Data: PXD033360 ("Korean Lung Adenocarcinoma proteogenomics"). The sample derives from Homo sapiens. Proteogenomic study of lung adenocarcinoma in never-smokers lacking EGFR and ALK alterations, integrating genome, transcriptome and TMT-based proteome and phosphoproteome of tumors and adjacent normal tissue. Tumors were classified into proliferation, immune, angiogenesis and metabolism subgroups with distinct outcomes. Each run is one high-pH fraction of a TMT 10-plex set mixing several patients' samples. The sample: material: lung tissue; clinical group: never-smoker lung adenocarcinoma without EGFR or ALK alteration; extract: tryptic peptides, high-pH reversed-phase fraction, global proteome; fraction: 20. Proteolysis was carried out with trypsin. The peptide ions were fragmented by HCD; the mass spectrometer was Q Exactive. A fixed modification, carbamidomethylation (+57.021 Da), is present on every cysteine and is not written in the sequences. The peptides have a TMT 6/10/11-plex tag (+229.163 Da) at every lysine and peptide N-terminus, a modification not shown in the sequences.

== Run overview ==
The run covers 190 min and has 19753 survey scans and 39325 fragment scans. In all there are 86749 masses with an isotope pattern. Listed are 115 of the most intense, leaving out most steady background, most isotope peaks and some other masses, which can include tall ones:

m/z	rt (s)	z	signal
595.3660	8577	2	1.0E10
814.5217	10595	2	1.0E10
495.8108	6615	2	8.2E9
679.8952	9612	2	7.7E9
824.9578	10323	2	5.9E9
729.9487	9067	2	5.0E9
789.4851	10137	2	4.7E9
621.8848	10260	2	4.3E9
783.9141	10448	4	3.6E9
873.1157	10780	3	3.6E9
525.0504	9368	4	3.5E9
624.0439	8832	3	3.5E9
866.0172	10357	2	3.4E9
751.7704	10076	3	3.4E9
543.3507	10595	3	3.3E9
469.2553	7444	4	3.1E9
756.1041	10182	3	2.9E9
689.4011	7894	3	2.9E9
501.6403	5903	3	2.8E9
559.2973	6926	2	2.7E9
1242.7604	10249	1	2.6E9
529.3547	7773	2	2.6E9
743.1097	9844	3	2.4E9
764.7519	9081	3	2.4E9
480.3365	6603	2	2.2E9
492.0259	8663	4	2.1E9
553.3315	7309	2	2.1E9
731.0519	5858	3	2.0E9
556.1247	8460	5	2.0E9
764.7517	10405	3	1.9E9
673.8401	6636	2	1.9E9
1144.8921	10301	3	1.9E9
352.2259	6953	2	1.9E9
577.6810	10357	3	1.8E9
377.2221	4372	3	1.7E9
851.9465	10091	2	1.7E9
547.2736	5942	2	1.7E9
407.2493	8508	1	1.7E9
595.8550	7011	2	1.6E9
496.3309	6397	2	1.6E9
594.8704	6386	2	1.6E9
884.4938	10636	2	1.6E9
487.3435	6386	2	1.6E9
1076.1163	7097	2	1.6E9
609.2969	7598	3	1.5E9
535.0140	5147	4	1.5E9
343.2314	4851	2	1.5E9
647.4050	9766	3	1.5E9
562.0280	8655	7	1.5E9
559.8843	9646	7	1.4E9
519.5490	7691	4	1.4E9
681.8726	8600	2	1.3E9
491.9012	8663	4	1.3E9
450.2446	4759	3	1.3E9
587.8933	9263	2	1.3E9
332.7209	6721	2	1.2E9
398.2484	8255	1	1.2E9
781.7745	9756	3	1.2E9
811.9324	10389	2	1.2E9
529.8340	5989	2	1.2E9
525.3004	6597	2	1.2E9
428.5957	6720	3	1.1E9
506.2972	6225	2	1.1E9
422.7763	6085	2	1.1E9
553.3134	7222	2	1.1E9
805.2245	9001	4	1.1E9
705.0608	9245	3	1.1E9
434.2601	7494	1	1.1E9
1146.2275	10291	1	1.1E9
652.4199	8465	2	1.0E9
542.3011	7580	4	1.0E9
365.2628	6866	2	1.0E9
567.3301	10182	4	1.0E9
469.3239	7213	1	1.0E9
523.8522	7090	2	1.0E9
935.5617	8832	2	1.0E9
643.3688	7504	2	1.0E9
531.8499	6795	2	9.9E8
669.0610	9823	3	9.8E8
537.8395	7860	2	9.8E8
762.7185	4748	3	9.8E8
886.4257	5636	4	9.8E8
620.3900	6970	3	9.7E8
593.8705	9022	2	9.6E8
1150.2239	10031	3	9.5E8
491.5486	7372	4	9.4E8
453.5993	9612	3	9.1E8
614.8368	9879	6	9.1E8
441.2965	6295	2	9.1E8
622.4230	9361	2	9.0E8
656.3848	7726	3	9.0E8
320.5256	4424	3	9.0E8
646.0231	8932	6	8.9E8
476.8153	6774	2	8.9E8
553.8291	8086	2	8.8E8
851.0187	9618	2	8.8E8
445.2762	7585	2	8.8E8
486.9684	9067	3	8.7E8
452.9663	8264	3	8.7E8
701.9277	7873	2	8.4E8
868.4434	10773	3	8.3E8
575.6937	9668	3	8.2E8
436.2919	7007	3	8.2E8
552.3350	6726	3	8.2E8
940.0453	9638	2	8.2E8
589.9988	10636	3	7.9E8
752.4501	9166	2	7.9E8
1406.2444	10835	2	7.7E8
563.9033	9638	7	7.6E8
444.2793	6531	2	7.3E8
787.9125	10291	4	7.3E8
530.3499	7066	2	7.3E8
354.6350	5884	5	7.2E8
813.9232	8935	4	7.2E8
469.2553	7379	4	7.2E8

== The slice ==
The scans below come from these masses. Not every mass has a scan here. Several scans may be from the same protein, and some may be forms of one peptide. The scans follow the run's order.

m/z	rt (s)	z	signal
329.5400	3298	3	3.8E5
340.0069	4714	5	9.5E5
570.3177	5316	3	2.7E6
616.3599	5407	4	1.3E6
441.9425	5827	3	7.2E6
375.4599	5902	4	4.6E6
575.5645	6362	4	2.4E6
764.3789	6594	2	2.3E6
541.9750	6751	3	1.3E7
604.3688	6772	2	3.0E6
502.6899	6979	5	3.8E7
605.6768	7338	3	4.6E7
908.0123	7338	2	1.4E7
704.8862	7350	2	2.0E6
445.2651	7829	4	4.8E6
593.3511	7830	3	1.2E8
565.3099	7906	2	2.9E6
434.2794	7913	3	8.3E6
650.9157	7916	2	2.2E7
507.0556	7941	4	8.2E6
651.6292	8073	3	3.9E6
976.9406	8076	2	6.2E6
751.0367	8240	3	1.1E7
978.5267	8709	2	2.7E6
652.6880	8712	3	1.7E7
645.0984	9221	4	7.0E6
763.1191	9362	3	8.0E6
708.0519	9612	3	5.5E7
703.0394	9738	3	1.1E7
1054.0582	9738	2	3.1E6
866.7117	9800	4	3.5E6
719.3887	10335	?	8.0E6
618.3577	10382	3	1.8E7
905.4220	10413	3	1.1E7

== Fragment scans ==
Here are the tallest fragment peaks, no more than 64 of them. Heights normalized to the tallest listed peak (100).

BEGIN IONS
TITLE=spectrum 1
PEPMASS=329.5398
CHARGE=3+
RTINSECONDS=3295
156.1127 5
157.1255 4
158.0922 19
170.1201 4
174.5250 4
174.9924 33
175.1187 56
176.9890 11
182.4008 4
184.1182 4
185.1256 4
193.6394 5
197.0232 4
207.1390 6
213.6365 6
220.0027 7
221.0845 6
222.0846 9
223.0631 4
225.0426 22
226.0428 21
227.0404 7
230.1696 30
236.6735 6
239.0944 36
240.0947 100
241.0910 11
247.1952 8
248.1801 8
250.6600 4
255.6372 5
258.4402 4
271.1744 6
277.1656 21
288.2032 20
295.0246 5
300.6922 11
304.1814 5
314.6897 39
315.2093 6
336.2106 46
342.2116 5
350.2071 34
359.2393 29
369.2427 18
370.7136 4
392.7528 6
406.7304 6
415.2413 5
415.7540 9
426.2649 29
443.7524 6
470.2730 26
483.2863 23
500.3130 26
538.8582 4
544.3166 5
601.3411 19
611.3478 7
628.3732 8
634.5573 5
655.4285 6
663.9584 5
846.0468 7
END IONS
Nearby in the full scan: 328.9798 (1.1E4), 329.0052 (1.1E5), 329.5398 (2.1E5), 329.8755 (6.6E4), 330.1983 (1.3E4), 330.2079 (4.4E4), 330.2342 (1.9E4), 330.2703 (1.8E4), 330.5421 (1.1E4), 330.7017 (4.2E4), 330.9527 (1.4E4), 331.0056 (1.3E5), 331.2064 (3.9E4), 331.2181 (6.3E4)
Ranking:
- RGGQALR - 0.99
Source protein: Phosphoglycerate mutase 1 (PGAM1, P18669) (or a close relative)
Annotation: 175.12 [y1], 288.20 [y2], 359.24 [y3], 544.32 [y5], 601.34 [y6], 193.64 [b1^2], 500.31 [b3], 250.66 [b3^2], 628.37 [b4], 314.69 [b4^2], 350.21 [b5^2], 158.09 [y1-17], 271.17 [y2-17], 342.21 [y3-17], 470.27 [y4-17], 426.26 [b2-17], 213.64 [b2-17^2], 483.29 [b3-17], 611.35 [b4-17], 230.17 [tag ion]

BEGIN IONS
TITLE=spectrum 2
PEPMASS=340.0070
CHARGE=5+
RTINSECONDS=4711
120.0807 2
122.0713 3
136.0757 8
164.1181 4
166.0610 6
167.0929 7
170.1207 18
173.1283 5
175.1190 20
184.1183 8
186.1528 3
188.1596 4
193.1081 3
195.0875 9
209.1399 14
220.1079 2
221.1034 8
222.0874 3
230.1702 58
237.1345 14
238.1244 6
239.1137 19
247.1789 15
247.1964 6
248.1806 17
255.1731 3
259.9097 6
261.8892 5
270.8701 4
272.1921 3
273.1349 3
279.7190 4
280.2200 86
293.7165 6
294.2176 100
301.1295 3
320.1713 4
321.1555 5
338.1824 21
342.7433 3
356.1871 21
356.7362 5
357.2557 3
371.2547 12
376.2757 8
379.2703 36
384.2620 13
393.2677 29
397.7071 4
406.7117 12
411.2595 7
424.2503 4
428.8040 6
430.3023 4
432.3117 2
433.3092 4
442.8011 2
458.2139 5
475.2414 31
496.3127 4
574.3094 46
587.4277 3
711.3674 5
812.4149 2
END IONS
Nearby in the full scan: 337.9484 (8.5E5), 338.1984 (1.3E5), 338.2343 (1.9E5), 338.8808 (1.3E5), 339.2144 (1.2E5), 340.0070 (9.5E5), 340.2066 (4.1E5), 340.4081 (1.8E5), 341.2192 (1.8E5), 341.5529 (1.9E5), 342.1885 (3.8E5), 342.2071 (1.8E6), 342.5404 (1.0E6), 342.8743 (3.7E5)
Ranking:
- KPTVTHVHYR - 0.99
Source protein: Acyl-CoA:lysophosphatidylglycerol acyltransferase 1 (LPGAT1, Q92604)
Annotation: 175.12 [y1], 338.18 [y2], 475.24 [y3], 238.12 [y3^2], 574.31 [y4], 711.37 [y5], 356.19 [y5^2], 812.41 [y6], 406.71 [y6^2], 587.43 [b1], 294.22 [b1^2], 342.74 [b2^2], 393.27 [b3^2], 442.80 [b4^2], 320.17 [y2-18], 321.16 [y2-17], 458.21 [y3-17], 397.71 [y6-18^2], 384.26 [b3-18^2], 209.14 [HV-28 internal], 221.10 [TH-18 internal], 237.13 [HV internal], 239.11 [TH internal], 273.13 [HY-28 internal], 301.13 [HY internal], 136.08 [imm Y], 230.17 [tag ion]

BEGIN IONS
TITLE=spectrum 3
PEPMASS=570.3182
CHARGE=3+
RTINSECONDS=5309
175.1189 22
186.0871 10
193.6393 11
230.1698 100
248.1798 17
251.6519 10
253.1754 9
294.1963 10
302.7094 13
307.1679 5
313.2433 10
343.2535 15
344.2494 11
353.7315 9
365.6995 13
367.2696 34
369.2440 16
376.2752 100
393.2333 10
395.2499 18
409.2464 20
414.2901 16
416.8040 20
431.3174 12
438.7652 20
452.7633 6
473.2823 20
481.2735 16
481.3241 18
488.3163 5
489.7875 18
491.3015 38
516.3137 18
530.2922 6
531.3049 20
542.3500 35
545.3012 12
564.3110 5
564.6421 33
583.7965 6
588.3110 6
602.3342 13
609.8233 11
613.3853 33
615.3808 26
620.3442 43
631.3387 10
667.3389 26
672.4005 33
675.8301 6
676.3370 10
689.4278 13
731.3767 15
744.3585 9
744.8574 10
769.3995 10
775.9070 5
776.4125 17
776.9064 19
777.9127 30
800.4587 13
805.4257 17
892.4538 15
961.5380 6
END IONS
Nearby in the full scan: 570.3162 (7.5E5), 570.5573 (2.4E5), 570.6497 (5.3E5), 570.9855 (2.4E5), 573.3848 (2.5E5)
Ranking:
- RFVGQSGQEDK - 0.99
Source protein: ATP-dependent RNA helicase DDX54 (DDX54, Q8TDD1)
Annotation: 376.28 [y1], 491.30 [y2], 620.34 [y3], 805.43 [y5], 892.45 [y6], 193.64 [b1^2], 689.43 [b4], 409.25 [b5^2], 452.76 [b6^2], 961.54 [b7], 481.27 [b7^2], 545.30 [b8^2], 609.82 [b9^2], 667.34 [b10^2], 602.33 [y3-18], 731.38 [y4-17], 365.70 [y4-18^2], 516.31 [b2-17], 615.38 [b3-17], 672.40 [b4-17], 800.46 [b5-17], 564.31 [precursor-18^3], 564.64 [precursor-17^3], 186.09 [GQ internal], 230.17 [tag ion]

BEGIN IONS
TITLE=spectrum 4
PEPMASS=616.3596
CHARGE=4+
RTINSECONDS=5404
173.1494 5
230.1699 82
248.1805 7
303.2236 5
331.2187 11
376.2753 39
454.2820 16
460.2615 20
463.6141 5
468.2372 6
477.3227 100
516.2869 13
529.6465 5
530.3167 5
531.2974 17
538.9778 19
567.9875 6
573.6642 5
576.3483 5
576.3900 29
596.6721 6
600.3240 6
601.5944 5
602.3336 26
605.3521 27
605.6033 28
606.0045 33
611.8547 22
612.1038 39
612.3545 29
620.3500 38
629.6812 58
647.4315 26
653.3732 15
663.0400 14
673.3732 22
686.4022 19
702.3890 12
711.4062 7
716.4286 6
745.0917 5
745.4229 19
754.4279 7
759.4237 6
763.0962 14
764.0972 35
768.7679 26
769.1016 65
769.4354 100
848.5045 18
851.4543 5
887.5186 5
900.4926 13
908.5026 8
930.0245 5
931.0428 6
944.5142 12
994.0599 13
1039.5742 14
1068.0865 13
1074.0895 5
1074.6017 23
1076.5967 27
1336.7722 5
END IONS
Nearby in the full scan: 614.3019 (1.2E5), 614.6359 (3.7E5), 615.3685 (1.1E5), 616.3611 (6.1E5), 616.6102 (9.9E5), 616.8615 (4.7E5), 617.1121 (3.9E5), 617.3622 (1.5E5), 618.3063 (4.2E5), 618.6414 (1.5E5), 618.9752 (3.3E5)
Ranking:
- TEAAATTRKPESNAVTK - 0.99
Source protein: Microtubule-associated protein 4 (MAP4, P27816)
Annotation: 376.28 [y1], 477.32 [y2], 576.39 [y3], 647.43 [y4], 848.50 [y6], 1074.60 [y8], 716.43 [y9^2], 931.04 [y13^2], 711.41 [y16^3], 331.22 [b1], 460.26 [b2], 531.30 [b3], 602.33 [b4], 673.37 [b5], 516.29 [b8^2], 463.61 [b9^3], 538.98 [b11^3], 567.99 [b12^3], 908.50 [b13^2], 606.00 [b13^3], 629.68 [b14^3], 686.40 [b9-17^2], 303.22 [a1], 611.85 [precursor-18^4], 612.10 [precursor-17^4], 230.17 [tag ion], 612.35 [precursor-17^4 isotope]

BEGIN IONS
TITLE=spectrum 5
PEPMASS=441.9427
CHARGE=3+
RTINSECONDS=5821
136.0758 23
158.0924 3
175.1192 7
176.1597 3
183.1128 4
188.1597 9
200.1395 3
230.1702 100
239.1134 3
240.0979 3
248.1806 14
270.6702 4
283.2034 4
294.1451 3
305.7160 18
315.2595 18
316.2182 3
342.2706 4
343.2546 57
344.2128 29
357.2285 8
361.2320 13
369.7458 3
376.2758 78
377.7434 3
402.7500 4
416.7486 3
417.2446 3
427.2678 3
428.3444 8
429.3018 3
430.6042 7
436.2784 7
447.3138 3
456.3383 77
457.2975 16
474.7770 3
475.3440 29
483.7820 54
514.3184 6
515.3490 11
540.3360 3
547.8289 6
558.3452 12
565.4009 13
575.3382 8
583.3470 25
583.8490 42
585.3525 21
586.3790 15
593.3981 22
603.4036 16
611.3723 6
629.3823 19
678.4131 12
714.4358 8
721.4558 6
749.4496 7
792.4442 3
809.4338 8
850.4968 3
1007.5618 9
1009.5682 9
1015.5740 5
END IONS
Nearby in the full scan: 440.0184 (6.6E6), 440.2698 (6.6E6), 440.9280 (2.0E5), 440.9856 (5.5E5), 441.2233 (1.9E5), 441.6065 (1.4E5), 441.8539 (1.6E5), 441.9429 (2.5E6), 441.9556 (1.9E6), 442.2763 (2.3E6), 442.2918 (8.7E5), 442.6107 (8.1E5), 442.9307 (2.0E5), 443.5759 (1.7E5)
Ranking:
- NLTAYRK - 0.98
Source protein: Coronin-2A (CORO2A, Q92828)
Annotation: 376.28 [y1], 344.21 [b1], 457.30 [b2], 558.35 [b3], 629.38 [b4], 792.44 [b5], 474.78 [b6^2], 515.35 [y2-17], 678.41 [y3-17], 749.45 [y4-17], 850.50 [y5-17], 540.34 [b3-18], 611.37 [b4-18], 316.22 [a1], 429.30 [a2], 136.08 [imm Y], 230.17 [tag ion]

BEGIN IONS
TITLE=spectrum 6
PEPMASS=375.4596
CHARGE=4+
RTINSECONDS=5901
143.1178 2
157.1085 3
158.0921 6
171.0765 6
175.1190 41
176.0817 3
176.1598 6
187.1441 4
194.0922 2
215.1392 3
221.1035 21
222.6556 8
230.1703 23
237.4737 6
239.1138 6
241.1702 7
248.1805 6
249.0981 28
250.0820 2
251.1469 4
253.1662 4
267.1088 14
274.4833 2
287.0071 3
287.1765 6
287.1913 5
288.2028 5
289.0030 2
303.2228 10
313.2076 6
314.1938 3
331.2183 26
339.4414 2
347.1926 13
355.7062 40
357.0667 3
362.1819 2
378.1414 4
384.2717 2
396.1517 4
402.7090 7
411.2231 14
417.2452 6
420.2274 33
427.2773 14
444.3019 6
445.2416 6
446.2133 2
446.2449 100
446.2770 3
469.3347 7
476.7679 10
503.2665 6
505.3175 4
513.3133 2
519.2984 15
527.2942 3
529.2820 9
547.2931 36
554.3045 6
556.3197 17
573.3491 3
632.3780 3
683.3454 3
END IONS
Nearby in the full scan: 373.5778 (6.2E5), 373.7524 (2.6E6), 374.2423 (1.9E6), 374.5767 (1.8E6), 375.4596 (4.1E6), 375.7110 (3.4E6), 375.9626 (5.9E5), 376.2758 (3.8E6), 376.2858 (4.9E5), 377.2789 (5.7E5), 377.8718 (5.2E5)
Ranking:
- TDTLEHELRR - 0.99
Source protein: Tax1-binding protein 1 (TAX1BP1, Q86VP1)
Annotation: 175.12 [y1], 444.30 [y3], 222.66 [y3^2], 573.35 [y4], 287.18 [y4^2], 355.71 [y5^2], 237.47 [y5^3], 420.23 [y6^2], 476.77 [y7^2], 527.29 [y8^2], 331.22 [b1], 446.24 [b2], 547.29 [b3], 157.11 [y1-18], 158.09 [y1-17], 313.21 [y2-18], 314.19 [y2-17], 427.28 [y3-17], 556.32 [y4-17], 347.19 [y5-17^2], 411.22 [y6-18^2], 529.28 [b3-18], 303.22 [a1], 519.30 [a3], 187.14 [TL-28 internal], 215.14 [TL internal], 239.11 [EH-28 internal], 249.10 [EH-18 internal], 267.11 [EH internal], 378.14 [EHE-18 internal], 396.15 [EHE internal], 230.17 [tag ion]

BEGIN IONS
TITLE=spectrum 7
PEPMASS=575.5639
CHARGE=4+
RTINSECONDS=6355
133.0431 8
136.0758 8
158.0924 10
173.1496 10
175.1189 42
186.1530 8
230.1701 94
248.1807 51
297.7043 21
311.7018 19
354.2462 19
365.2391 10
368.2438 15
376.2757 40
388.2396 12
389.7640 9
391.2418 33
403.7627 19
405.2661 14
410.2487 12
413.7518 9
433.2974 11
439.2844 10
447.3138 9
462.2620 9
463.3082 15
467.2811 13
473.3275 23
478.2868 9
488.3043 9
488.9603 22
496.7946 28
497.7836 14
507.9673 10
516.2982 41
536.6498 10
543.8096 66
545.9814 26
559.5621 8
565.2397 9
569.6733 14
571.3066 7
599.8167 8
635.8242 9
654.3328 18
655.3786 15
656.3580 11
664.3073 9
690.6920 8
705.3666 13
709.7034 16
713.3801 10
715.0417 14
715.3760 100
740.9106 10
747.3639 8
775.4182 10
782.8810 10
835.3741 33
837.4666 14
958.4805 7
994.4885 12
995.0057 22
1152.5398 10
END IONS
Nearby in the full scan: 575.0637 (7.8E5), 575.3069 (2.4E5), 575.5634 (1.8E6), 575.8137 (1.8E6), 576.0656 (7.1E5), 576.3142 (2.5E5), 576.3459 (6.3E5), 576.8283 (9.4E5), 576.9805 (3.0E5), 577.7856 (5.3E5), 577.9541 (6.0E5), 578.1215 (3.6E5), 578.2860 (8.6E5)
Ranking:
- TGQPM[Oxidation]INLYTDRETGK as its M+1 isotope - 0.75
- TGQP[Oxidation]MINLYTDRETGK as its M+1 isotope - 0.10
Positional isomers that this scan does not fully resolve.
Source protein: RNA-binding protein FUS (FUS, P35637)
Annotation (best match): 376.28 [y1], 433.30 [y2], 410.25 [y5^2], 599.82 [y8^2], 656.36 [y9^2], 713.38 [y10^2], 388.24 [b2], 516.30 [b3], 488.30 [a3], 136.08 [imm Y], 230.17 [tag ion]

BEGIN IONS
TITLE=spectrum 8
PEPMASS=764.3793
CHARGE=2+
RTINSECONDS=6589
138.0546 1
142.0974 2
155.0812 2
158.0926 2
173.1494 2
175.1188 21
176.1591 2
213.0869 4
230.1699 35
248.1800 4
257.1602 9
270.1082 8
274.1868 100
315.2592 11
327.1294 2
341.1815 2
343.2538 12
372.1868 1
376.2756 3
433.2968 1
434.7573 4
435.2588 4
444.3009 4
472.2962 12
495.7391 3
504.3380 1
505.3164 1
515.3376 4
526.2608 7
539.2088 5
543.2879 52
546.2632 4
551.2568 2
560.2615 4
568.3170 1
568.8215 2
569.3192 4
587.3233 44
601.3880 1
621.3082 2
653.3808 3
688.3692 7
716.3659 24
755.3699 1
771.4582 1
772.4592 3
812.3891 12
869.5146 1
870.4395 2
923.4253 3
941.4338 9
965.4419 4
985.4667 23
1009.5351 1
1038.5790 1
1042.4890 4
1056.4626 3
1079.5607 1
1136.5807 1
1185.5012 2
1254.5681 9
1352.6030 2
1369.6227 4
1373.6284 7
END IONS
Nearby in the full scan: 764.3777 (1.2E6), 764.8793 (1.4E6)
Ranking:
- IEDEPGDGPDVR - 0.99
Source protein: P antigen family member 2 (PAGE2, Q7Z2X7) (or a close relative)
Annotation: 175.12 [y1], 274.19 [y2], 543.29 [y5], 812.39 [y8], 941.43 [y9], 1056.46 [y10], 1185.50 [y11], 343.25 [b1], 472.30 [b2], 587.32 [b3], 716.37 [b4], 870.44 [b6], 985.47 [b7], 1042.49 [b8], 1254.57 [b10], 158.09 [y1-17], 257.16 [y2-17], 372.19 [y3-17], 526.26 [y5-17], 923.43 [y9-18], 315.26 [a1], 444.30 [a2], 688.37 [a4], 755.37 [precursor-18^2], 155.08 [PG internal], 213.09 [PD internal], 270.11 [PGD internal], 327.13 [PGDG internal], 539.21 [PGDGPD internal], 230.17 [tag ion]

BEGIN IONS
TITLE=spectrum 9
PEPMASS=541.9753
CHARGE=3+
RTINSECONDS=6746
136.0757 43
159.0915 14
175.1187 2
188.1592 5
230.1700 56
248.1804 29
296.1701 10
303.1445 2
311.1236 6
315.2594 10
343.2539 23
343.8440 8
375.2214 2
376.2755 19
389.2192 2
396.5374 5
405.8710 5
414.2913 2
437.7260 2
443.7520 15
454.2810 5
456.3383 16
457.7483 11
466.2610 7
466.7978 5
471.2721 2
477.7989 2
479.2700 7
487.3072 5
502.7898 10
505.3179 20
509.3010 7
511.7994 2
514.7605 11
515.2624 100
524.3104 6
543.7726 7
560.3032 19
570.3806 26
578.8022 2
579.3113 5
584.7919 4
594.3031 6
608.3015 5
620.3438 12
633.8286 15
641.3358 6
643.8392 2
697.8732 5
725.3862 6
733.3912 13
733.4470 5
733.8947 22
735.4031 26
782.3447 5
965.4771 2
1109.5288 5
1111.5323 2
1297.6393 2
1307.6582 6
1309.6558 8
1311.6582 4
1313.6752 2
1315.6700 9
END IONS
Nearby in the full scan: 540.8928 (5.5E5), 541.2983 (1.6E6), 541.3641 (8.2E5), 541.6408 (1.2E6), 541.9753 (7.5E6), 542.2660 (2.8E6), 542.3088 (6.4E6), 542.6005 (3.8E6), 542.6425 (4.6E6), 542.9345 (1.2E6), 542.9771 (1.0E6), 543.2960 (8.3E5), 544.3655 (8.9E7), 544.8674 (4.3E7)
Ranking:
- IINYRDDEK - 0.99
Source protein: Ubiquitin carboxyl-terminal hydrolase 7 (USP7, Q93009)
Annotation: 376.28 [y1], 505.32 [y2], 620.34 [y3], 584.79 [y7^2], 641.34 [y8^2], 343.25 [b1], 456.34 [b2], 570.38 [b3], 733.45 [b4], 502.79 [b6^2], 560.30 [b7^2], 487.31 [y2-18], 437.73 [y5-17^2], 315.26 [a1], 136.08 [imm Y], 230.17 [tag ion]

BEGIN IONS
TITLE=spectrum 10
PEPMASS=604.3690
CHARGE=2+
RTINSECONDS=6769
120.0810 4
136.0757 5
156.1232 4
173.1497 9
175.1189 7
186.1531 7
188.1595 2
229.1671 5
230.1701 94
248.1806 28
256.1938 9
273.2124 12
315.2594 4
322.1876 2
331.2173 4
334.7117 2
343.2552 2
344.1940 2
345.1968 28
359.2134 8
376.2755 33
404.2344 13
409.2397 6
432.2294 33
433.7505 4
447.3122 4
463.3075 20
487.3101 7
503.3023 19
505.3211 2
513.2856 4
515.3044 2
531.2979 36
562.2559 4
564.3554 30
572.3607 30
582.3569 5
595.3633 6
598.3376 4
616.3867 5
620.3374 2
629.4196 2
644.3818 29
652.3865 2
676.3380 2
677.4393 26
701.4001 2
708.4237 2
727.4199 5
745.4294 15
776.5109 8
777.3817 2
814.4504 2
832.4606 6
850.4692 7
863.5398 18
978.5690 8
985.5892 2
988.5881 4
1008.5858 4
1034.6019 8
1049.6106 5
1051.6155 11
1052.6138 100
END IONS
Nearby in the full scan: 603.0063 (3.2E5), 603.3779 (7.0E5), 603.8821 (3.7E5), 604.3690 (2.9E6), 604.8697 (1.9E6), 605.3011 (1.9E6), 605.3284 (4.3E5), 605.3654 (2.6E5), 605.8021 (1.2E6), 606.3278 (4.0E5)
Ranking:
- DSVLTSK - 0.99
Source protein: DnaJ homolog subfamily C member 8 (DNAJC8, O75937)
Annotation: 376.28 [y1], 463.31 [y2], 564.36 [y3], 677.44 [y4], 776.51 [y5], 863.54 [y6], 345.20 [b1], 432.23 [b2], 531.30 [b3], 644.38 [b4], 745.43 [b5], 832.46 [b6], 513.29 [b3-18], 727.42 [b5-18], 814.45 [b6-18], 404.23 [a2], 503.30 [a3], 616.39 [a4], 595.36 [precursor-18^2], 230.17 [tag ion]

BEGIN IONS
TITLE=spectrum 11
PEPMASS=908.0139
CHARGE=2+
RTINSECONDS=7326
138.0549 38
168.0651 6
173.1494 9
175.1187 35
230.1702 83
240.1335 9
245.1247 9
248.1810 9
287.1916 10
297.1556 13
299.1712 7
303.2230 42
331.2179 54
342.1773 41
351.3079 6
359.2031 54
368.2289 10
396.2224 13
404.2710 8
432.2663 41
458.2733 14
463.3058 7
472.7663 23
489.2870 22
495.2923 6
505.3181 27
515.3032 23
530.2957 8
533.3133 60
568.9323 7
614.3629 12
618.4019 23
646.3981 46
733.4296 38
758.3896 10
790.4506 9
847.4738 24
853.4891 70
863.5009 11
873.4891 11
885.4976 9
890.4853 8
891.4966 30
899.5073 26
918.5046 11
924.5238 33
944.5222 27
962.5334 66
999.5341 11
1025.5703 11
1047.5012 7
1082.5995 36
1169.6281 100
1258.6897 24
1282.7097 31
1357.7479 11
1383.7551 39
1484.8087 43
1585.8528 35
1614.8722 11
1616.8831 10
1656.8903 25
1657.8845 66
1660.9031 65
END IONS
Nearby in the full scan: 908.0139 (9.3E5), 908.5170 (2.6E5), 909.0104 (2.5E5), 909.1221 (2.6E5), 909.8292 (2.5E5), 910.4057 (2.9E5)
Ranking:
- TTTLSGTAPAAGVVPSR - 0.99
Source protein: Microtubule-associated protein 4 (MAP4, P27816)
Annotation: 175.12 [y1], 359.20 [y3], 458.27 [y4], 614.36 [y6], 853.49 [y9], 924.52 [y10], 1025.57 [y11], 1082.60 [y12], 1169.63 [y13], 1282.71 [y14], 1383.76 [y15], 1484.81 [y16], 331.22 [b1], 432.27 [b2], 533.31 [b3], 646.40 [b4], 733.43 [b5], 790.45 [b6], 891.50 [b7], 962.53 [b8], 1258.69 [b12], 1357.75 [b13], 245.12 [y2-17], 342.18 [y3-17], 515.30 [b3-18], 873.49 [b7-18], 944.52 [b8-18], 303.22 [a1], 404.27 [a2], 505.32 [a3], 618.40 [a4], 863.50 [a7], 899.51 [precursor-17^2], 240.13 [APA internal], 297.16 [PAAG internal], 299.17 [AAGV internal], 396.22 [PAAGV internal], 495.29 [PAAGVV internal], 230.17 [tag ion]

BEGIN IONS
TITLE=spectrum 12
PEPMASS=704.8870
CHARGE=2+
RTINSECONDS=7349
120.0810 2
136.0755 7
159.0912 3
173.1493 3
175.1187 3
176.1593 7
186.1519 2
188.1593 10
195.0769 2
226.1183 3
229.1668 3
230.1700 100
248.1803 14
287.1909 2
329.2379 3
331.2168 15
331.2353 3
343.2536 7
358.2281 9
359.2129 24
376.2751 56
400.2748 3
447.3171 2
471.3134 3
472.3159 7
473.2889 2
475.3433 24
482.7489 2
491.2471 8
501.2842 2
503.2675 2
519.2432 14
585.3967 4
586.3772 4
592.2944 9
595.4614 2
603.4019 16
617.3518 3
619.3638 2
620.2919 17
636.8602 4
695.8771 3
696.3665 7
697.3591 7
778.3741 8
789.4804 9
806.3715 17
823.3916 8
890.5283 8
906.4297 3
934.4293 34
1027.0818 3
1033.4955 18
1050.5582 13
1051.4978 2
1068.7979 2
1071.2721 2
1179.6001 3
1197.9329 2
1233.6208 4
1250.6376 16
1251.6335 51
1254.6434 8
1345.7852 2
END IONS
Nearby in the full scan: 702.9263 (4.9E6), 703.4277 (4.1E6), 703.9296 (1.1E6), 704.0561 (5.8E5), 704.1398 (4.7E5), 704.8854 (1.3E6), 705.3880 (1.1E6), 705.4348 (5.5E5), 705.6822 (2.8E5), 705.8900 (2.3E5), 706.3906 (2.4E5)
Ranking:
- ECTWQVK - 0.99
Source protein: Phospholipid-transporting ATPase IC (ATP8B1, O43520)
Annotation: 376.28 [y1], 475.34 [y2], 603.40 [y3], 789.48 [y4], 890.53 [y5], 1050.56 [y6], 359.21 [b1], 519.24 [b2], 620.29 [b3], 806.37 [b4], 934.43 [b5], 1033.50 [b6], 586.38 [y3-17], 331.22 [a1], 491.25 [a2], 592.29 [a3], 778.37 [a4], 906.43 [a5], 695.88 [precursor-18^2], 696.37 [precursor-17^2], 159.09 [imm W], 230.17 [tag ion]

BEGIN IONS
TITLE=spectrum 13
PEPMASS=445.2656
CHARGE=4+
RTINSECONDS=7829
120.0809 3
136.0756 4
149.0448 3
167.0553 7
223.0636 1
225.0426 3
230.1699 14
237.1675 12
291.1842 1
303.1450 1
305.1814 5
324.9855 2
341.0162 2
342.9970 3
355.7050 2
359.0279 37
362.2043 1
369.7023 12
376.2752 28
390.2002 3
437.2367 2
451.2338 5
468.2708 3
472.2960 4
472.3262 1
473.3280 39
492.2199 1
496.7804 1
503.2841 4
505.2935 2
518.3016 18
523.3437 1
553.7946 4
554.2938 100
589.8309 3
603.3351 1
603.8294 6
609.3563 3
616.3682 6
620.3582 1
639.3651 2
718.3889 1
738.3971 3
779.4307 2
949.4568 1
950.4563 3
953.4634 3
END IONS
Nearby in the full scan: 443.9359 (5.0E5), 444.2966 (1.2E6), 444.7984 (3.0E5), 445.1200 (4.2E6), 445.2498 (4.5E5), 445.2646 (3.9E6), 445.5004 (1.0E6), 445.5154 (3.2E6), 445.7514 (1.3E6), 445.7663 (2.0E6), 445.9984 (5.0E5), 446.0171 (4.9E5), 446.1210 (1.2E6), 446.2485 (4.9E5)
Ranking:
- CLLYRGDVVPK - 0.99
Source protein: Tubulin alpha-1A chain (TUBA1A, Q71U36) (or a close relative)
Annotation: 376.28 [y1], 473.33 [y2], 237.17 [y2^2], 390.20 [b1], 503.28 [b2], 616.37 [b3], 779.43 [b4], 468.27 [b5^2], 496.78 [b6^2], 554.29 [b7^2], 603.83 [b8^2], 362.20 [a1], 492.22 [YRGD internal], 136.08 [imm Y], 230.17 [tag ion]

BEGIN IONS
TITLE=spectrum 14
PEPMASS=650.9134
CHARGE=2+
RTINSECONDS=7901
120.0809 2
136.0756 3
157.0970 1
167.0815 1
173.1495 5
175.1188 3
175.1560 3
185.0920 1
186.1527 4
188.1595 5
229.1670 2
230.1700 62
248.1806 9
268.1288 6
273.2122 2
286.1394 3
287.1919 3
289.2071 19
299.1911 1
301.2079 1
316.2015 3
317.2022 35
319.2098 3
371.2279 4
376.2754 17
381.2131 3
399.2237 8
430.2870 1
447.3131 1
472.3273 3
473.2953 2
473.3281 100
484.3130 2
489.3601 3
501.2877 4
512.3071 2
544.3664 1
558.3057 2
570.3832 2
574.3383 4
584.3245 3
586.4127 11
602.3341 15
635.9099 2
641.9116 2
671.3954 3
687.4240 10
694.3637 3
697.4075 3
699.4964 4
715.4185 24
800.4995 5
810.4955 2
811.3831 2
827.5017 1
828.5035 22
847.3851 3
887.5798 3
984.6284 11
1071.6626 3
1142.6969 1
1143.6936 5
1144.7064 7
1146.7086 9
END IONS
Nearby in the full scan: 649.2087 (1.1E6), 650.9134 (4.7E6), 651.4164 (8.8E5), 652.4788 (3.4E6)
Ranking:
- SPSTLLPK - 0.99
Source protein: Microtubule-associated protein 4 (MAP4, P27816)
Annotation: 376.28 [y1], 473.33 [y2], 586.41 [y3], 699.50 [y4], 887.58 [y6], 984.63 [y7], 317.20 [b1], 501.29 [b3], 602.33 [b4], 715.42 [b5], 828.50 [b6], 584.32 [b4-18], 697.41 [b5-18], 810.50 [b6-18], 289.21 [a1], 473.30 [a3], 574.34 [a4], 687.42 [a5], 641.91 [precursor-18^2], 157.10 [PS-28 internal], 167.08 [PS-18 internal], 185.09 [PS internal], 268.13 [PST-18 internal], 286.14 [PST internal], 399.22 [PSTL internal], 512.31 [PSTLL internal], 230.17 [tag ion]

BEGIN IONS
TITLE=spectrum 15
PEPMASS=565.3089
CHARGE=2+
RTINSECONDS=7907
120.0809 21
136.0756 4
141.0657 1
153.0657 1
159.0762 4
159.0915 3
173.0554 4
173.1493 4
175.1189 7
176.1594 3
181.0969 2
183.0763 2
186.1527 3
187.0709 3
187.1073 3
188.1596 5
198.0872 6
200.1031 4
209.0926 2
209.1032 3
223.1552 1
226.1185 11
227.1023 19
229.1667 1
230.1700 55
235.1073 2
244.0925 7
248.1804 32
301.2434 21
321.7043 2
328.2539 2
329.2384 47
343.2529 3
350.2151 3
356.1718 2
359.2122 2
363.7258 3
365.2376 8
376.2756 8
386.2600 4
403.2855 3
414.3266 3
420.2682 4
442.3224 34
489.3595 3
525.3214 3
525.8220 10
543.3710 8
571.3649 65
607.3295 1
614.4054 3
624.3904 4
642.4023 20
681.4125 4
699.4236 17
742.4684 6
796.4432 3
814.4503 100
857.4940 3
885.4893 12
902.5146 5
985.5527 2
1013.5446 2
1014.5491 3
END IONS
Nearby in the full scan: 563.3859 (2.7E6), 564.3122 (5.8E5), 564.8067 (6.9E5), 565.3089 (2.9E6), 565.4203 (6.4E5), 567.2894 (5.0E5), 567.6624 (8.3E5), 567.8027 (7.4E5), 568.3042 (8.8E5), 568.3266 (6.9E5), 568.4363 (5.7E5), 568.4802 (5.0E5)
Ranking:
- VLEAGDAQP as its M+1 isotope - 0.99
Source protein: P antigen family member 2 (PAGE2, Q7Z2X7) (or a close relative)
Annotation: 329.24 [b1], 442.32 [b2], 571.36 [b3], 642.40 [b4], 699.42 [b5], 814.45 [b6], 885.49 [b7], 1013.54 [b8], 226.12 [y2-18], 227.10 [y2-17], 624.39 [b4-18], 681.41 [b5-18], 796.44 [b6-18], 301.24 [a1], 414.33 [a2], 543.37 [a3], 614.41 [a4], 857.49 [a7], 985.55 [a8], 159.08 [DA-28 internal], 173.06 [GD internal], 187.07 [DA internal], 200.10 [AQ internal], 244.09 [AGD internal], 230.17 [tag ion], 1014.55 [b8 isotope]

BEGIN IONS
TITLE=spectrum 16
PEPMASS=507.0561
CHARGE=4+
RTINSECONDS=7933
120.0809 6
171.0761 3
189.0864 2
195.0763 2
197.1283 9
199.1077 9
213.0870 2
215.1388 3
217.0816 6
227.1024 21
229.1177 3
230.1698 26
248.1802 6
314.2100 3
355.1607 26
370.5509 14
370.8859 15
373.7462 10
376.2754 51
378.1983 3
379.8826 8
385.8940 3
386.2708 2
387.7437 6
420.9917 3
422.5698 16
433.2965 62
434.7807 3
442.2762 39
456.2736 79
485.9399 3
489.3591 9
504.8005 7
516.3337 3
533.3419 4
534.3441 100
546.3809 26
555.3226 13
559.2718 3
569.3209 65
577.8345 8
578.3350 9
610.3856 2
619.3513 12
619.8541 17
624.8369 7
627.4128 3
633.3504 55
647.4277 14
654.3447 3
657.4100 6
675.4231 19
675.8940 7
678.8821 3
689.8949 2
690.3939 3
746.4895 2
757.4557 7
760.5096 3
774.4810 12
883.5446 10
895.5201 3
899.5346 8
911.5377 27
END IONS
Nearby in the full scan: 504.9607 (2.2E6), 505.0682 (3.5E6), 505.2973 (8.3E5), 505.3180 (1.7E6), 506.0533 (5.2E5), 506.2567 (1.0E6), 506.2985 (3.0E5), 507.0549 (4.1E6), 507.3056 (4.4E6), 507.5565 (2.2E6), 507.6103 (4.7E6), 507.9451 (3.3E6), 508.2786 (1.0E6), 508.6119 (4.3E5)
Ranking:
- RQLFHPEQLITGK - 0.90
- RQIFHPEQLITGK - 0.10
The sequence fits with Ile and with Leu.
Source protein: Tubulin alpha-1A chain (TUBA1A, Q71U36) (or a close relative)
Annotation (best match): 376.28 [y1], 433.30 [y2], 534.34 [y3], 647.43 [y4], 760.51 [y5], 386.27 [b1], 627.41 [b3], 314.21 [b3^2], 774.48 [b4], 387.74 [b4^2], 911.54 [b5], 456.27 [b5^2], 504.80 [b6^2], 569.32 [b7^2], 379.88 [b7^3], 633.35 [b8^2], 422.57 [b8^3], 689.89 [b9^2], 516.33 [y3-18], 610.39 [b3-17], 757.46 [b4-17], 624.84 [b8-17^2], 746.49 [a4], 883.54 [a5], 197.13 [IT-18 internal], 199.11 [PE-28 internal], 215.14 [IT internal], 227.10 [PE internal], 355.16 [PEQ internal], 120.08 [imm F], 230.17 [tag ion], 690.39 [b9^2 isotope]

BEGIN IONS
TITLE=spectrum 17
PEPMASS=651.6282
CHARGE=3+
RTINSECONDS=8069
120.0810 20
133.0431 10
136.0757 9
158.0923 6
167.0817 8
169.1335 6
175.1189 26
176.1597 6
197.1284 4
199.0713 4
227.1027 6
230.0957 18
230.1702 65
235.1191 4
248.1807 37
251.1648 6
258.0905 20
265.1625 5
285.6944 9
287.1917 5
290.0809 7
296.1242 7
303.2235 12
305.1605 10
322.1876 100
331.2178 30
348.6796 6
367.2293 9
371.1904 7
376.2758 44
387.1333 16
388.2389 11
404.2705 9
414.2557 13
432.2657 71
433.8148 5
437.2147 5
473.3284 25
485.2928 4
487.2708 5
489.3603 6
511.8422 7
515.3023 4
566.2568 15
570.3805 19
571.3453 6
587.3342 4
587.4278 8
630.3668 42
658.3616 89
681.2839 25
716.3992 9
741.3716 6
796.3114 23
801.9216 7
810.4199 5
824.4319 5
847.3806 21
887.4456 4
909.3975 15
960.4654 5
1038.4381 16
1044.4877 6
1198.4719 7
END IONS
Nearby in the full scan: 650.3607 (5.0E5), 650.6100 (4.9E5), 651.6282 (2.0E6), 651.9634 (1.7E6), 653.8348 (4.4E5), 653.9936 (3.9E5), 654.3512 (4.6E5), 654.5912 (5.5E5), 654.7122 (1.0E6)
Ranking:
- TTPEPCELDDEDFR - 0.99
Source protein: Monocyte differentiation antigen CD14 (CD14, P08571)
Annotation: 175.12 [y1], 322.19 [y2], 437.21 [y3], 566.26 [y4], 681.28 [y5], 796.31 [y6], 909.40 [y7], 1038.44 [y8], 1198.47 [y9], 331.22 [b1], 432.27 [b2], 658.36 [b4], 1044.49 [b7], 158.09 [y1-17], 305.16 [y2-17], 414.26 [b2-18], 303.22 [a1], 404.27 [a2], 630.37 [a4], 227.10 [PE internal], 230.10 [PC-28 internal], 258.09 [PC internal], 290.08 [CE internal], 387.13 [EPC internal], 120.08 [imm F], 133.04 [imm C(cam)], 230.17 [tag ion]

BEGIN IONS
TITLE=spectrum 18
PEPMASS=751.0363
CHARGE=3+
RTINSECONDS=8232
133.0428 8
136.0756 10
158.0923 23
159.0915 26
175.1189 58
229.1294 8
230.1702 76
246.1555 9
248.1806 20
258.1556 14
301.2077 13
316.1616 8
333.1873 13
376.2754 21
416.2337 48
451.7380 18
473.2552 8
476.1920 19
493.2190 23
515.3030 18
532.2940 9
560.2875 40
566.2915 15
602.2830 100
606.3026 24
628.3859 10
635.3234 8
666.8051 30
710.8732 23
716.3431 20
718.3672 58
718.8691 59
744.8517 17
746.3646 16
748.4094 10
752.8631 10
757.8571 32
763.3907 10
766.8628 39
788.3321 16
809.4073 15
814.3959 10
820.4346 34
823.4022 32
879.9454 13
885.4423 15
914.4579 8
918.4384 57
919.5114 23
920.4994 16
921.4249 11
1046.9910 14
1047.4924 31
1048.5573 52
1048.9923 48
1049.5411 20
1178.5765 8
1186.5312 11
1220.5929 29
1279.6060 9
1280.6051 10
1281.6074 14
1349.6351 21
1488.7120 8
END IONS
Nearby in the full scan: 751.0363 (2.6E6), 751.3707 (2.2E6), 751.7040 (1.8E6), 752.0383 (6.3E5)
Ranking:
- ADGSWREGDEVTLICSAR - 0.99
Source protein: Basal cell adhesion molecule (BCAM, P50895)
Annotation: 175.12 [y1], 246.16 [y2], 333.19 [y3], 493.22 [y4], 606.30 [y5], 820.43 [y7], 919.51 [y8], 1220.59 [y11], 1349.64 [y12], 918.44 [y16^2], 301.21 [b1], 416.23 [b2], 473.26 [b3], 560.29 [b4], 746.36 [b5], 451.74 [b6^2], 602.28 [b9^2], 666.81 [b10^2], 716.34 [b11^2], 766.86 [b12^2], 823.40 [b13^2], 879.95 [b14^2], 158.09 [y1-17], 229.13 [y2-17], 316.16 [y3-17], 476.19 [y4-17], 1488.71 [y13-17], 744.85 [y13-17^2], 885.44 [b6-17], 1186.53 [b9-17], 757.86 [b12-18^2], 814.40 [b13-18^2], 532.29 [a4], 718.37 [a5], 133.04 [imm C(cam)], 159.09 [imm W], 230.17 [tag ion]

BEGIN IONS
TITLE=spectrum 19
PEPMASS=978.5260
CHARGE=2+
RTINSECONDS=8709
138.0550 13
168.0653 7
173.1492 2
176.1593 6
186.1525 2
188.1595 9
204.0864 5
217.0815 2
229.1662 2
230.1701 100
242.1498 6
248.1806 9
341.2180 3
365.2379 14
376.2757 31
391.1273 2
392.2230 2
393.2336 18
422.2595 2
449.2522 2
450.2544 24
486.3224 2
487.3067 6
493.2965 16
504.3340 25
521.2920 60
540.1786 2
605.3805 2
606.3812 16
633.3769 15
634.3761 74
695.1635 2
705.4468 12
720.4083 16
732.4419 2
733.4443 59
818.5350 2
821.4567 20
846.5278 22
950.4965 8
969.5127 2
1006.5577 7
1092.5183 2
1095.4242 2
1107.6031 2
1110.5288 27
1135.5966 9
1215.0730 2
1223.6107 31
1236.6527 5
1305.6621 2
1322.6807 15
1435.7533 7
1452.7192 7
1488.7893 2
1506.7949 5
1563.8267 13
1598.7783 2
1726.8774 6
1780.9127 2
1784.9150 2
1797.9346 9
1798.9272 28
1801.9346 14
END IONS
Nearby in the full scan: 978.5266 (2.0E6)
Ranking:
- YGALVICETSEQK - 0.99
Source protein: Elongation factor Ts, mitochondrial (TSFM, P43897)
Annotation: 376.28 [y1], 504.33 [y2], 633.38 [y3], 720.41 [y4], 821.46 [y5], 950.50 [y6], 1110.53 [y7], 1223.61 [y8], 1322.68 [y9], 1435.75 [y10], 1506.79 [y11], 1563.83 [y12], 393.23 [b1], 450.25 [b2], 521.29 [b3], 634.38 [b4], 733.44 [b5], 846.53 [b6], 1006.56 [b7], 1135.60 [b8], 1236.65 [b9], 1452.72 [b11], 486.32 [y2-18], 487.31 [y2-17], 1092.52 [y7-18], 1488.79 [y11-18], 1305.66 [b10-18], 365.24 [a1], 422.26 [a2], 493.30 [a3], 606.38 [a4], 705.45 [a5], 818.54 [a6], 1107.60 [a8], 217.08 [SE internal], 242.15 [GAL internal], 341.22 [GALV internal], 391.13 [CET internal], 230.17 [tag ion]

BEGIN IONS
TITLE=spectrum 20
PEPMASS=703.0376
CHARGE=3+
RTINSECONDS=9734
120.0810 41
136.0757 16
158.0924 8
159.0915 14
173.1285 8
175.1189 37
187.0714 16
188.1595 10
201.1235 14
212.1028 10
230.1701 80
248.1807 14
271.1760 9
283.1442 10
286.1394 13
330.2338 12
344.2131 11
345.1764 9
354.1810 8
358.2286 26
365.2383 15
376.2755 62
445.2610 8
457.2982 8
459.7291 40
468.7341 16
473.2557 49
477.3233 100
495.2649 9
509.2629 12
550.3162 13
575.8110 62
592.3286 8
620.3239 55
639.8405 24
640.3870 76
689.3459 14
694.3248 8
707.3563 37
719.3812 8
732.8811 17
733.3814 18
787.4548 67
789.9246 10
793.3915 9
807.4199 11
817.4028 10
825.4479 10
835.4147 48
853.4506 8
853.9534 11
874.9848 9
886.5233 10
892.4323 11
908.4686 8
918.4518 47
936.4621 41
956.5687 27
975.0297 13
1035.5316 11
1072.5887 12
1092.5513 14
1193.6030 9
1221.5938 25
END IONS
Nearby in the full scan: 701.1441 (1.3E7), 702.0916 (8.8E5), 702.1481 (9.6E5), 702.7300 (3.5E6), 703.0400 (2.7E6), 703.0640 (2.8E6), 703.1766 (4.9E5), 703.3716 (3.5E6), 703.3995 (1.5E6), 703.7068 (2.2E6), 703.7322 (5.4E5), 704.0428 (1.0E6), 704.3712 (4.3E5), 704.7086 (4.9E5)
Ranking:
- NEFSQTVGEVFYTK - 0.90
Source protein: Choline transporter-like protein 4 (SLC44A4, Q53GD3)
Annotation: 376.28 [y1], 477.32 [y2], 640.39 [y3], 787.45 [y4], 886.52 [y5], 1072.59 [y7], 344.21 [b1], 473.26 [b2], 620.32 [b3], 707.36 [b4], 835.41 [b5], 936.46 [b6], 1035.53 [b7], 1092.55 [b8], 1221.59 [b9], 689.35 [b4-18], 817.40 [b5-18], 918.45 [b6-18], 445.26 [a2], 592.33 [a3], 807.42 [a5], 908.47 [a6], 1193.60 [a9], 173.13 [TV-28 internal], 187.07 [GE internal], 201.12 [TV internal], 286.14 [VGE internal], 120.08 [imm F], 136.08 [imm Y], 230.17 [tag ion]

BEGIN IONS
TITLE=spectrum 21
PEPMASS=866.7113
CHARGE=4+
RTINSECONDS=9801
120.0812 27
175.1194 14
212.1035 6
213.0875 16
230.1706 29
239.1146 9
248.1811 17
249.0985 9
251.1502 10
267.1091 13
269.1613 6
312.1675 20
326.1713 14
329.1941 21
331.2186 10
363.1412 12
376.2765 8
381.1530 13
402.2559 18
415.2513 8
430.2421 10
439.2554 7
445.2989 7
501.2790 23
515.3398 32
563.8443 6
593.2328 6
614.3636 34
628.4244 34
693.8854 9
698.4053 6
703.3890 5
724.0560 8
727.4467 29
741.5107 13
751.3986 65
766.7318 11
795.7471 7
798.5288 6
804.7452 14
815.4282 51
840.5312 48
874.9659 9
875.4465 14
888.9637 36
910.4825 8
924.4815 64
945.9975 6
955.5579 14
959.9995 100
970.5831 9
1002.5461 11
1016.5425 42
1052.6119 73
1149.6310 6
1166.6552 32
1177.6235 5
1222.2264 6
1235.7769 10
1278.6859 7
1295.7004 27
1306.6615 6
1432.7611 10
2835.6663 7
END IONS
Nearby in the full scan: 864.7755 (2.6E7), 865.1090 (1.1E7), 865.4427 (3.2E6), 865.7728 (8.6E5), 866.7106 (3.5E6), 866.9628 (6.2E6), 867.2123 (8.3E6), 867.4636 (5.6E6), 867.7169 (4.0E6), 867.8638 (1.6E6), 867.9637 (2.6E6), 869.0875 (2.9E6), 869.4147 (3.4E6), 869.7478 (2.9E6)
Ranking:
- TALILGGDRMEDQFAALHENPDIIIATPGR - 0.99
Source protein: ATP-dependent RNA helicase DDX54 (DDX54, Q8TDD1)
Annotation: 175.12 [y1], 329.19 [y3], 430.24 [y4], 501.28 [y5], 614.36 [y6], 727.45 [y7], 840.53 [y8], 955.56 [y9], 1052.61 [y10], 1166.66 [y11], 1295.70 [y12], 1432.76 [y13], 331.22 [b1], 402.26 [b2], 515.34 [b3], 628.42 [b4], 741.51 [b5], 798.53 [b6], 970.58 [b8], 563.84 [b9^2], 693.89 [b11^2], 751.40 [b12^2], 815.43 [b13^2], 888.96 [b14^2], 924.48 [b15^2], 960.00 [b16^2], 1016.54 [b17^2], 766.73 [b19^3], 804.75 [b20^3], 875.45 [b22^3], 312.17 [y3-17], 1149.63 [y11-17], 212.10 [NP internal], 213.09 [PD internal], 239.11 [HE-28 internal], 249.10 [HE-18 internal], 251.15 [LH internal], 267.11 [HE internal], 326.17 [PDI internal], 363.14 [HEN-18 internal], 381.15 [HEN internal], 439.26 [PDII internal], 120.08 [imm F], 230.17 [tag ion]

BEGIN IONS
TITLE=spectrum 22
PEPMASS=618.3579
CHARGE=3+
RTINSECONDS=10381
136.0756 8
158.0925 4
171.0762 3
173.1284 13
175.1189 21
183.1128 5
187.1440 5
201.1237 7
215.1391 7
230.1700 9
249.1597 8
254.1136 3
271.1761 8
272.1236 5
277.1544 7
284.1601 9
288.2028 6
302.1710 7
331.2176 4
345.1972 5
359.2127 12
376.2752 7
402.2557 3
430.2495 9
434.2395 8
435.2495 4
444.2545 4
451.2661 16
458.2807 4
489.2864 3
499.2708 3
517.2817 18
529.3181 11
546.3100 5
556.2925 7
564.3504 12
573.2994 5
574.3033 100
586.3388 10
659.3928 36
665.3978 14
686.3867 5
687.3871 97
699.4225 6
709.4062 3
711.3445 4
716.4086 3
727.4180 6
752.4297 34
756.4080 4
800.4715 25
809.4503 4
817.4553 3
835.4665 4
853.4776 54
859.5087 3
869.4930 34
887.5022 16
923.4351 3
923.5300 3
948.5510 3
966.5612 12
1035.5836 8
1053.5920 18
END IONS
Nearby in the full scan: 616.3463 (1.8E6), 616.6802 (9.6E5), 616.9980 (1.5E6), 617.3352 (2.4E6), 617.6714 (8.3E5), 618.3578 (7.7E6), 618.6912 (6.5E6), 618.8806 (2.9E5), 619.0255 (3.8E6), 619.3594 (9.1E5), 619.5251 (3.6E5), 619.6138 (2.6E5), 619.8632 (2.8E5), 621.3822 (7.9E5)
Ranking:
- EASGLLSLTSTLYLR - 0.99
Source protein: Basal cell adhesion molecule (BCAM, P50895)
Annotation: 175.12 [y1], 288.20 [y2], 451.27 [y3], 564.35 [y4], 665.40 [y5], 752.43 [y6], 853.48 [y7], 966.56 [y8], 1053.59 [y9], 359.21 [b1], 430.25 [b2], 517.28 [b3], 574.30 [b4], 687.39 [b5], 800.47 [b6], 887.50 [b7], 158.09 [y1-17], 271.18 [y2-17], 434.24 [y3-17], 835.47 [y7-18], 948.55 [y8-18], 1035.58 [y9-18], 499.27 [b3-18], 556.29 [b4-18], 869.49 [b7-18], 331.22 [a1], 402.26 [a2], 489.29 [a3], 546.31 [a4], 659.39 [a5], 859.51 [a7], 173.13 [LS-28 internal], 183.11 [LS-18 internal], 187.14 [LT-28 internal], 201.12 [LS internal], 215.14 [LT internal], 249.16 [LY-28 internal], 277.15 [LY internal], 284.16 [SLT-18 internal], 302.17 [SLT internal], 136.08 [imm Y], 230.17 [tag ion]

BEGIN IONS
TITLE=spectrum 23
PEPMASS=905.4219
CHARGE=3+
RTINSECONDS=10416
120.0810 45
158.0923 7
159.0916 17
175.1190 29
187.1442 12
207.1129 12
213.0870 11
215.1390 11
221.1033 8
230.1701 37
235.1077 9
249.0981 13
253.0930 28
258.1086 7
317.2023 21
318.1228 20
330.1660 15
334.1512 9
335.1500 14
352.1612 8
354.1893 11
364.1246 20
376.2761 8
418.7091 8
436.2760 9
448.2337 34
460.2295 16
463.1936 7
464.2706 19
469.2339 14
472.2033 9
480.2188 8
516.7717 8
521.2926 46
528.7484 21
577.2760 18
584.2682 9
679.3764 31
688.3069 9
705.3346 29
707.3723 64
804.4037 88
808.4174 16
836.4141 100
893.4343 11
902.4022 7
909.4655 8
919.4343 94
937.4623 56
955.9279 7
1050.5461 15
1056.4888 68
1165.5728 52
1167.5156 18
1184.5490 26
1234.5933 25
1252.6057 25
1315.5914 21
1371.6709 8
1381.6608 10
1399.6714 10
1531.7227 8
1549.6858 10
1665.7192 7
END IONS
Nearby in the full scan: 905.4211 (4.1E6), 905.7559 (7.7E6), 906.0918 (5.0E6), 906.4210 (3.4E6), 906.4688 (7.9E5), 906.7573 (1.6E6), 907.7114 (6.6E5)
Ranking:
- SFGWETLDSFMQHDVQELCR - 0.99
Source protein: Ubiquitin carboxyl-terminal hydrolase 7 (USP7, Q93009)
Annotation: 175.12 [y1], 335.15 [y2], 448.23 [y3], 577.28 [y4], 705.33 [y5], 804.40 [y6], 919.43 [y7], 1056.49 [y8], 528.75 [y8^2], 1184.55 [y9], 1315.59 [y10], 1549.69 [y12], 317.20 [b1], 464.27 [b2], 521.29 [b3], 707.37 [b4], 836.41 [b5], 937.46 [b6], 1050.55 [b7], 1165.57 [b8], 1252.61 [b9], 1399.67 [b10], 955.93 [b14^2], 158.09 [y1-17], 318.12 [y2-17], 688.31 [y5-17], 902.40 [y7-17], 1167.52 [y9-17], 584.27 [y9-17^2], 1234.59 [b9-18], 1381.66 [b10-18], 436.28 [a2], 679.38 [a4], 808.42 [a5], 909.47 [a6], 1371.67 [a10], 187.14 [TL-28 internal], 207.11 [SF-28 internal], 215.14 [TL internal], 235.11 [SF internal], 253.09 [HD internal], 258.11 [QE internal], 330.17 [TLD internal], 352.16 [HDV internal], 472.20 [DVQE internal], 480.22 [QHDV internal], 120.08 [imm F], 159.09 [imm W], 230.17 [tag ion]

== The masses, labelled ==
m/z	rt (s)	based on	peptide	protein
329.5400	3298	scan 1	RGGQALR	PGAM1 (or a close relative)
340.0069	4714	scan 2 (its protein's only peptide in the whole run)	KPTVTHVHYR	LPGAT1 (rests on one peptide)
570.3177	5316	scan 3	RFVGQSGQEDK	DDX54
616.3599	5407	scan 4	TEAAATTRKPESNAVTK	MAP4
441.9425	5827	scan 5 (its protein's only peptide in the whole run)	NLTAYRK	CORO2A (rests on one peptide)
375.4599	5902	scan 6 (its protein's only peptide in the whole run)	TDTLEHELRR	TAX1BP1 (rests on one peptide)
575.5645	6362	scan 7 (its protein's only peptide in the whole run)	TGQPM[Oxidation]INLYTDRETGK as its M+1 isotope (site uncertain)	FUS (rests on one peptide)
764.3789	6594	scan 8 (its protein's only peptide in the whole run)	IEDEPGDGPDVR	PAGE2 (or a close relative) (rests on one peptide)
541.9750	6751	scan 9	IINYRDDEK	USP7
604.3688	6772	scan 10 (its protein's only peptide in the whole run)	DSVLTSK	DNAJC8 (rests on one peptide)
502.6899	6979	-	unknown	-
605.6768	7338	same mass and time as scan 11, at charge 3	TTTLSGTAPAAGVVPSR	MAP4
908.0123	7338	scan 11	TTTLSGTAPAAGVVPSR	MAP4
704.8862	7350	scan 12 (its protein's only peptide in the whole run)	ECTWQVK	ATP8B1 (rests on one peptide)
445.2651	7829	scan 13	CLLYRGDVVPK	TUBA1A (or a close relative)
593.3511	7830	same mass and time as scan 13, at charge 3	CLLYRGDVVPK	TUBA1A (or a close relative)
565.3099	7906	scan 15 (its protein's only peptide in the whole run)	VLEAGDAQP as its M+1 isotope	PAGE2 (or a close relative) (rests on one peptide)
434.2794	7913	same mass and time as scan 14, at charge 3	SPSTLLPK	MAP4
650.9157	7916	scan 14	SPSTLLPK	MAP4
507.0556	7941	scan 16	RQLFHPEQLITGK	TUBA1A (or a close relative)
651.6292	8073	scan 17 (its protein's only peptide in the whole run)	TTPEPCELDDEDFR	CD14 (rests on one peptide)
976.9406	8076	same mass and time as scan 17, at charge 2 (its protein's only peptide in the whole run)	TTPEPCELDDEDFR	CD14 (rests on one peptide)
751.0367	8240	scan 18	ADGSWREGDEVTLICSAR	BCAM
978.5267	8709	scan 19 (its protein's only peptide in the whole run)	YGALVICETSEQK	TSFM (rests on one peptide)
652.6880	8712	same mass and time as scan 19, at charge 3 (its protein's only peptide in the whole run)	YGALVICETSEQK	TSFM (rests on one peptide)
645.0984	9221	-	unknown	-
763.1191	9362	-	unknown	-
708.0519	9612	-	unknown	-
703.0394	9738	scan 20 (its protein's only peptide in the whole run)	NEFSQTVGEVFYTK	SLC44A4 (rests on one peptide)
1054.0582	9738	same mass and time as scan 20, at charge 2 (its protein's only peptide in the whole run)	NEFSQTVGEVFYTK	SLC44A4 (rests on one peptide)
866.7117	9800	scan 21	TALILGGDRMEDQFAALHENPDIIIATPGR	DDX54
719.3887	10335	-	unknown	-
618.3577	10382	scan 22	EASGLLSLTSTLYLR	BCAM
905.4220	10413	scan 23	SFGWETLDSFMQHDVQELCR	USP7

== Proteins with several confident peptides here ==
- Scans 3 and 21: 2 peptides of ATP-dependent RNA helicase DDX54 (DDX54, Q8TDD1). These scans cover residues 197-226 and 738-748 of its 881 residues.
- Scans 4, 11 and 14: 3 peptides of Microtubule-associated protein 4 (MAP4, P27816). These scans cover residues 825-832, 872-888 and 960-976 of its 1152 residues.
- Scans 8 and 15: 2 peptides of P antigen family member 2 (PAGE2, Q7Z2X7). These scans cover residues 80-91 and 103-111 of its 111 residues. Each could also come from a close relative.
- Scans 9 and 23: 2 peptides of Ubiquitin carboxyl-terminal hydrolase 7 (USP7, Q93009). These scans cover residues 140-148 and 282-301 of its 1102 residues.
- Scans 13 and 16: 2 peptides of Tubulin alpha-1A chain (TUBA1A, Q71U36). These scans cover residues 84-96 and 316-326 of its 451 residues. Each could also come from a close relative.
- Scans 18 and 22: 2 peptides of Basal cell adhesion molecule (BCAM, P50895). These scans cover residues 211-225 and 459-476 of its 628 residues.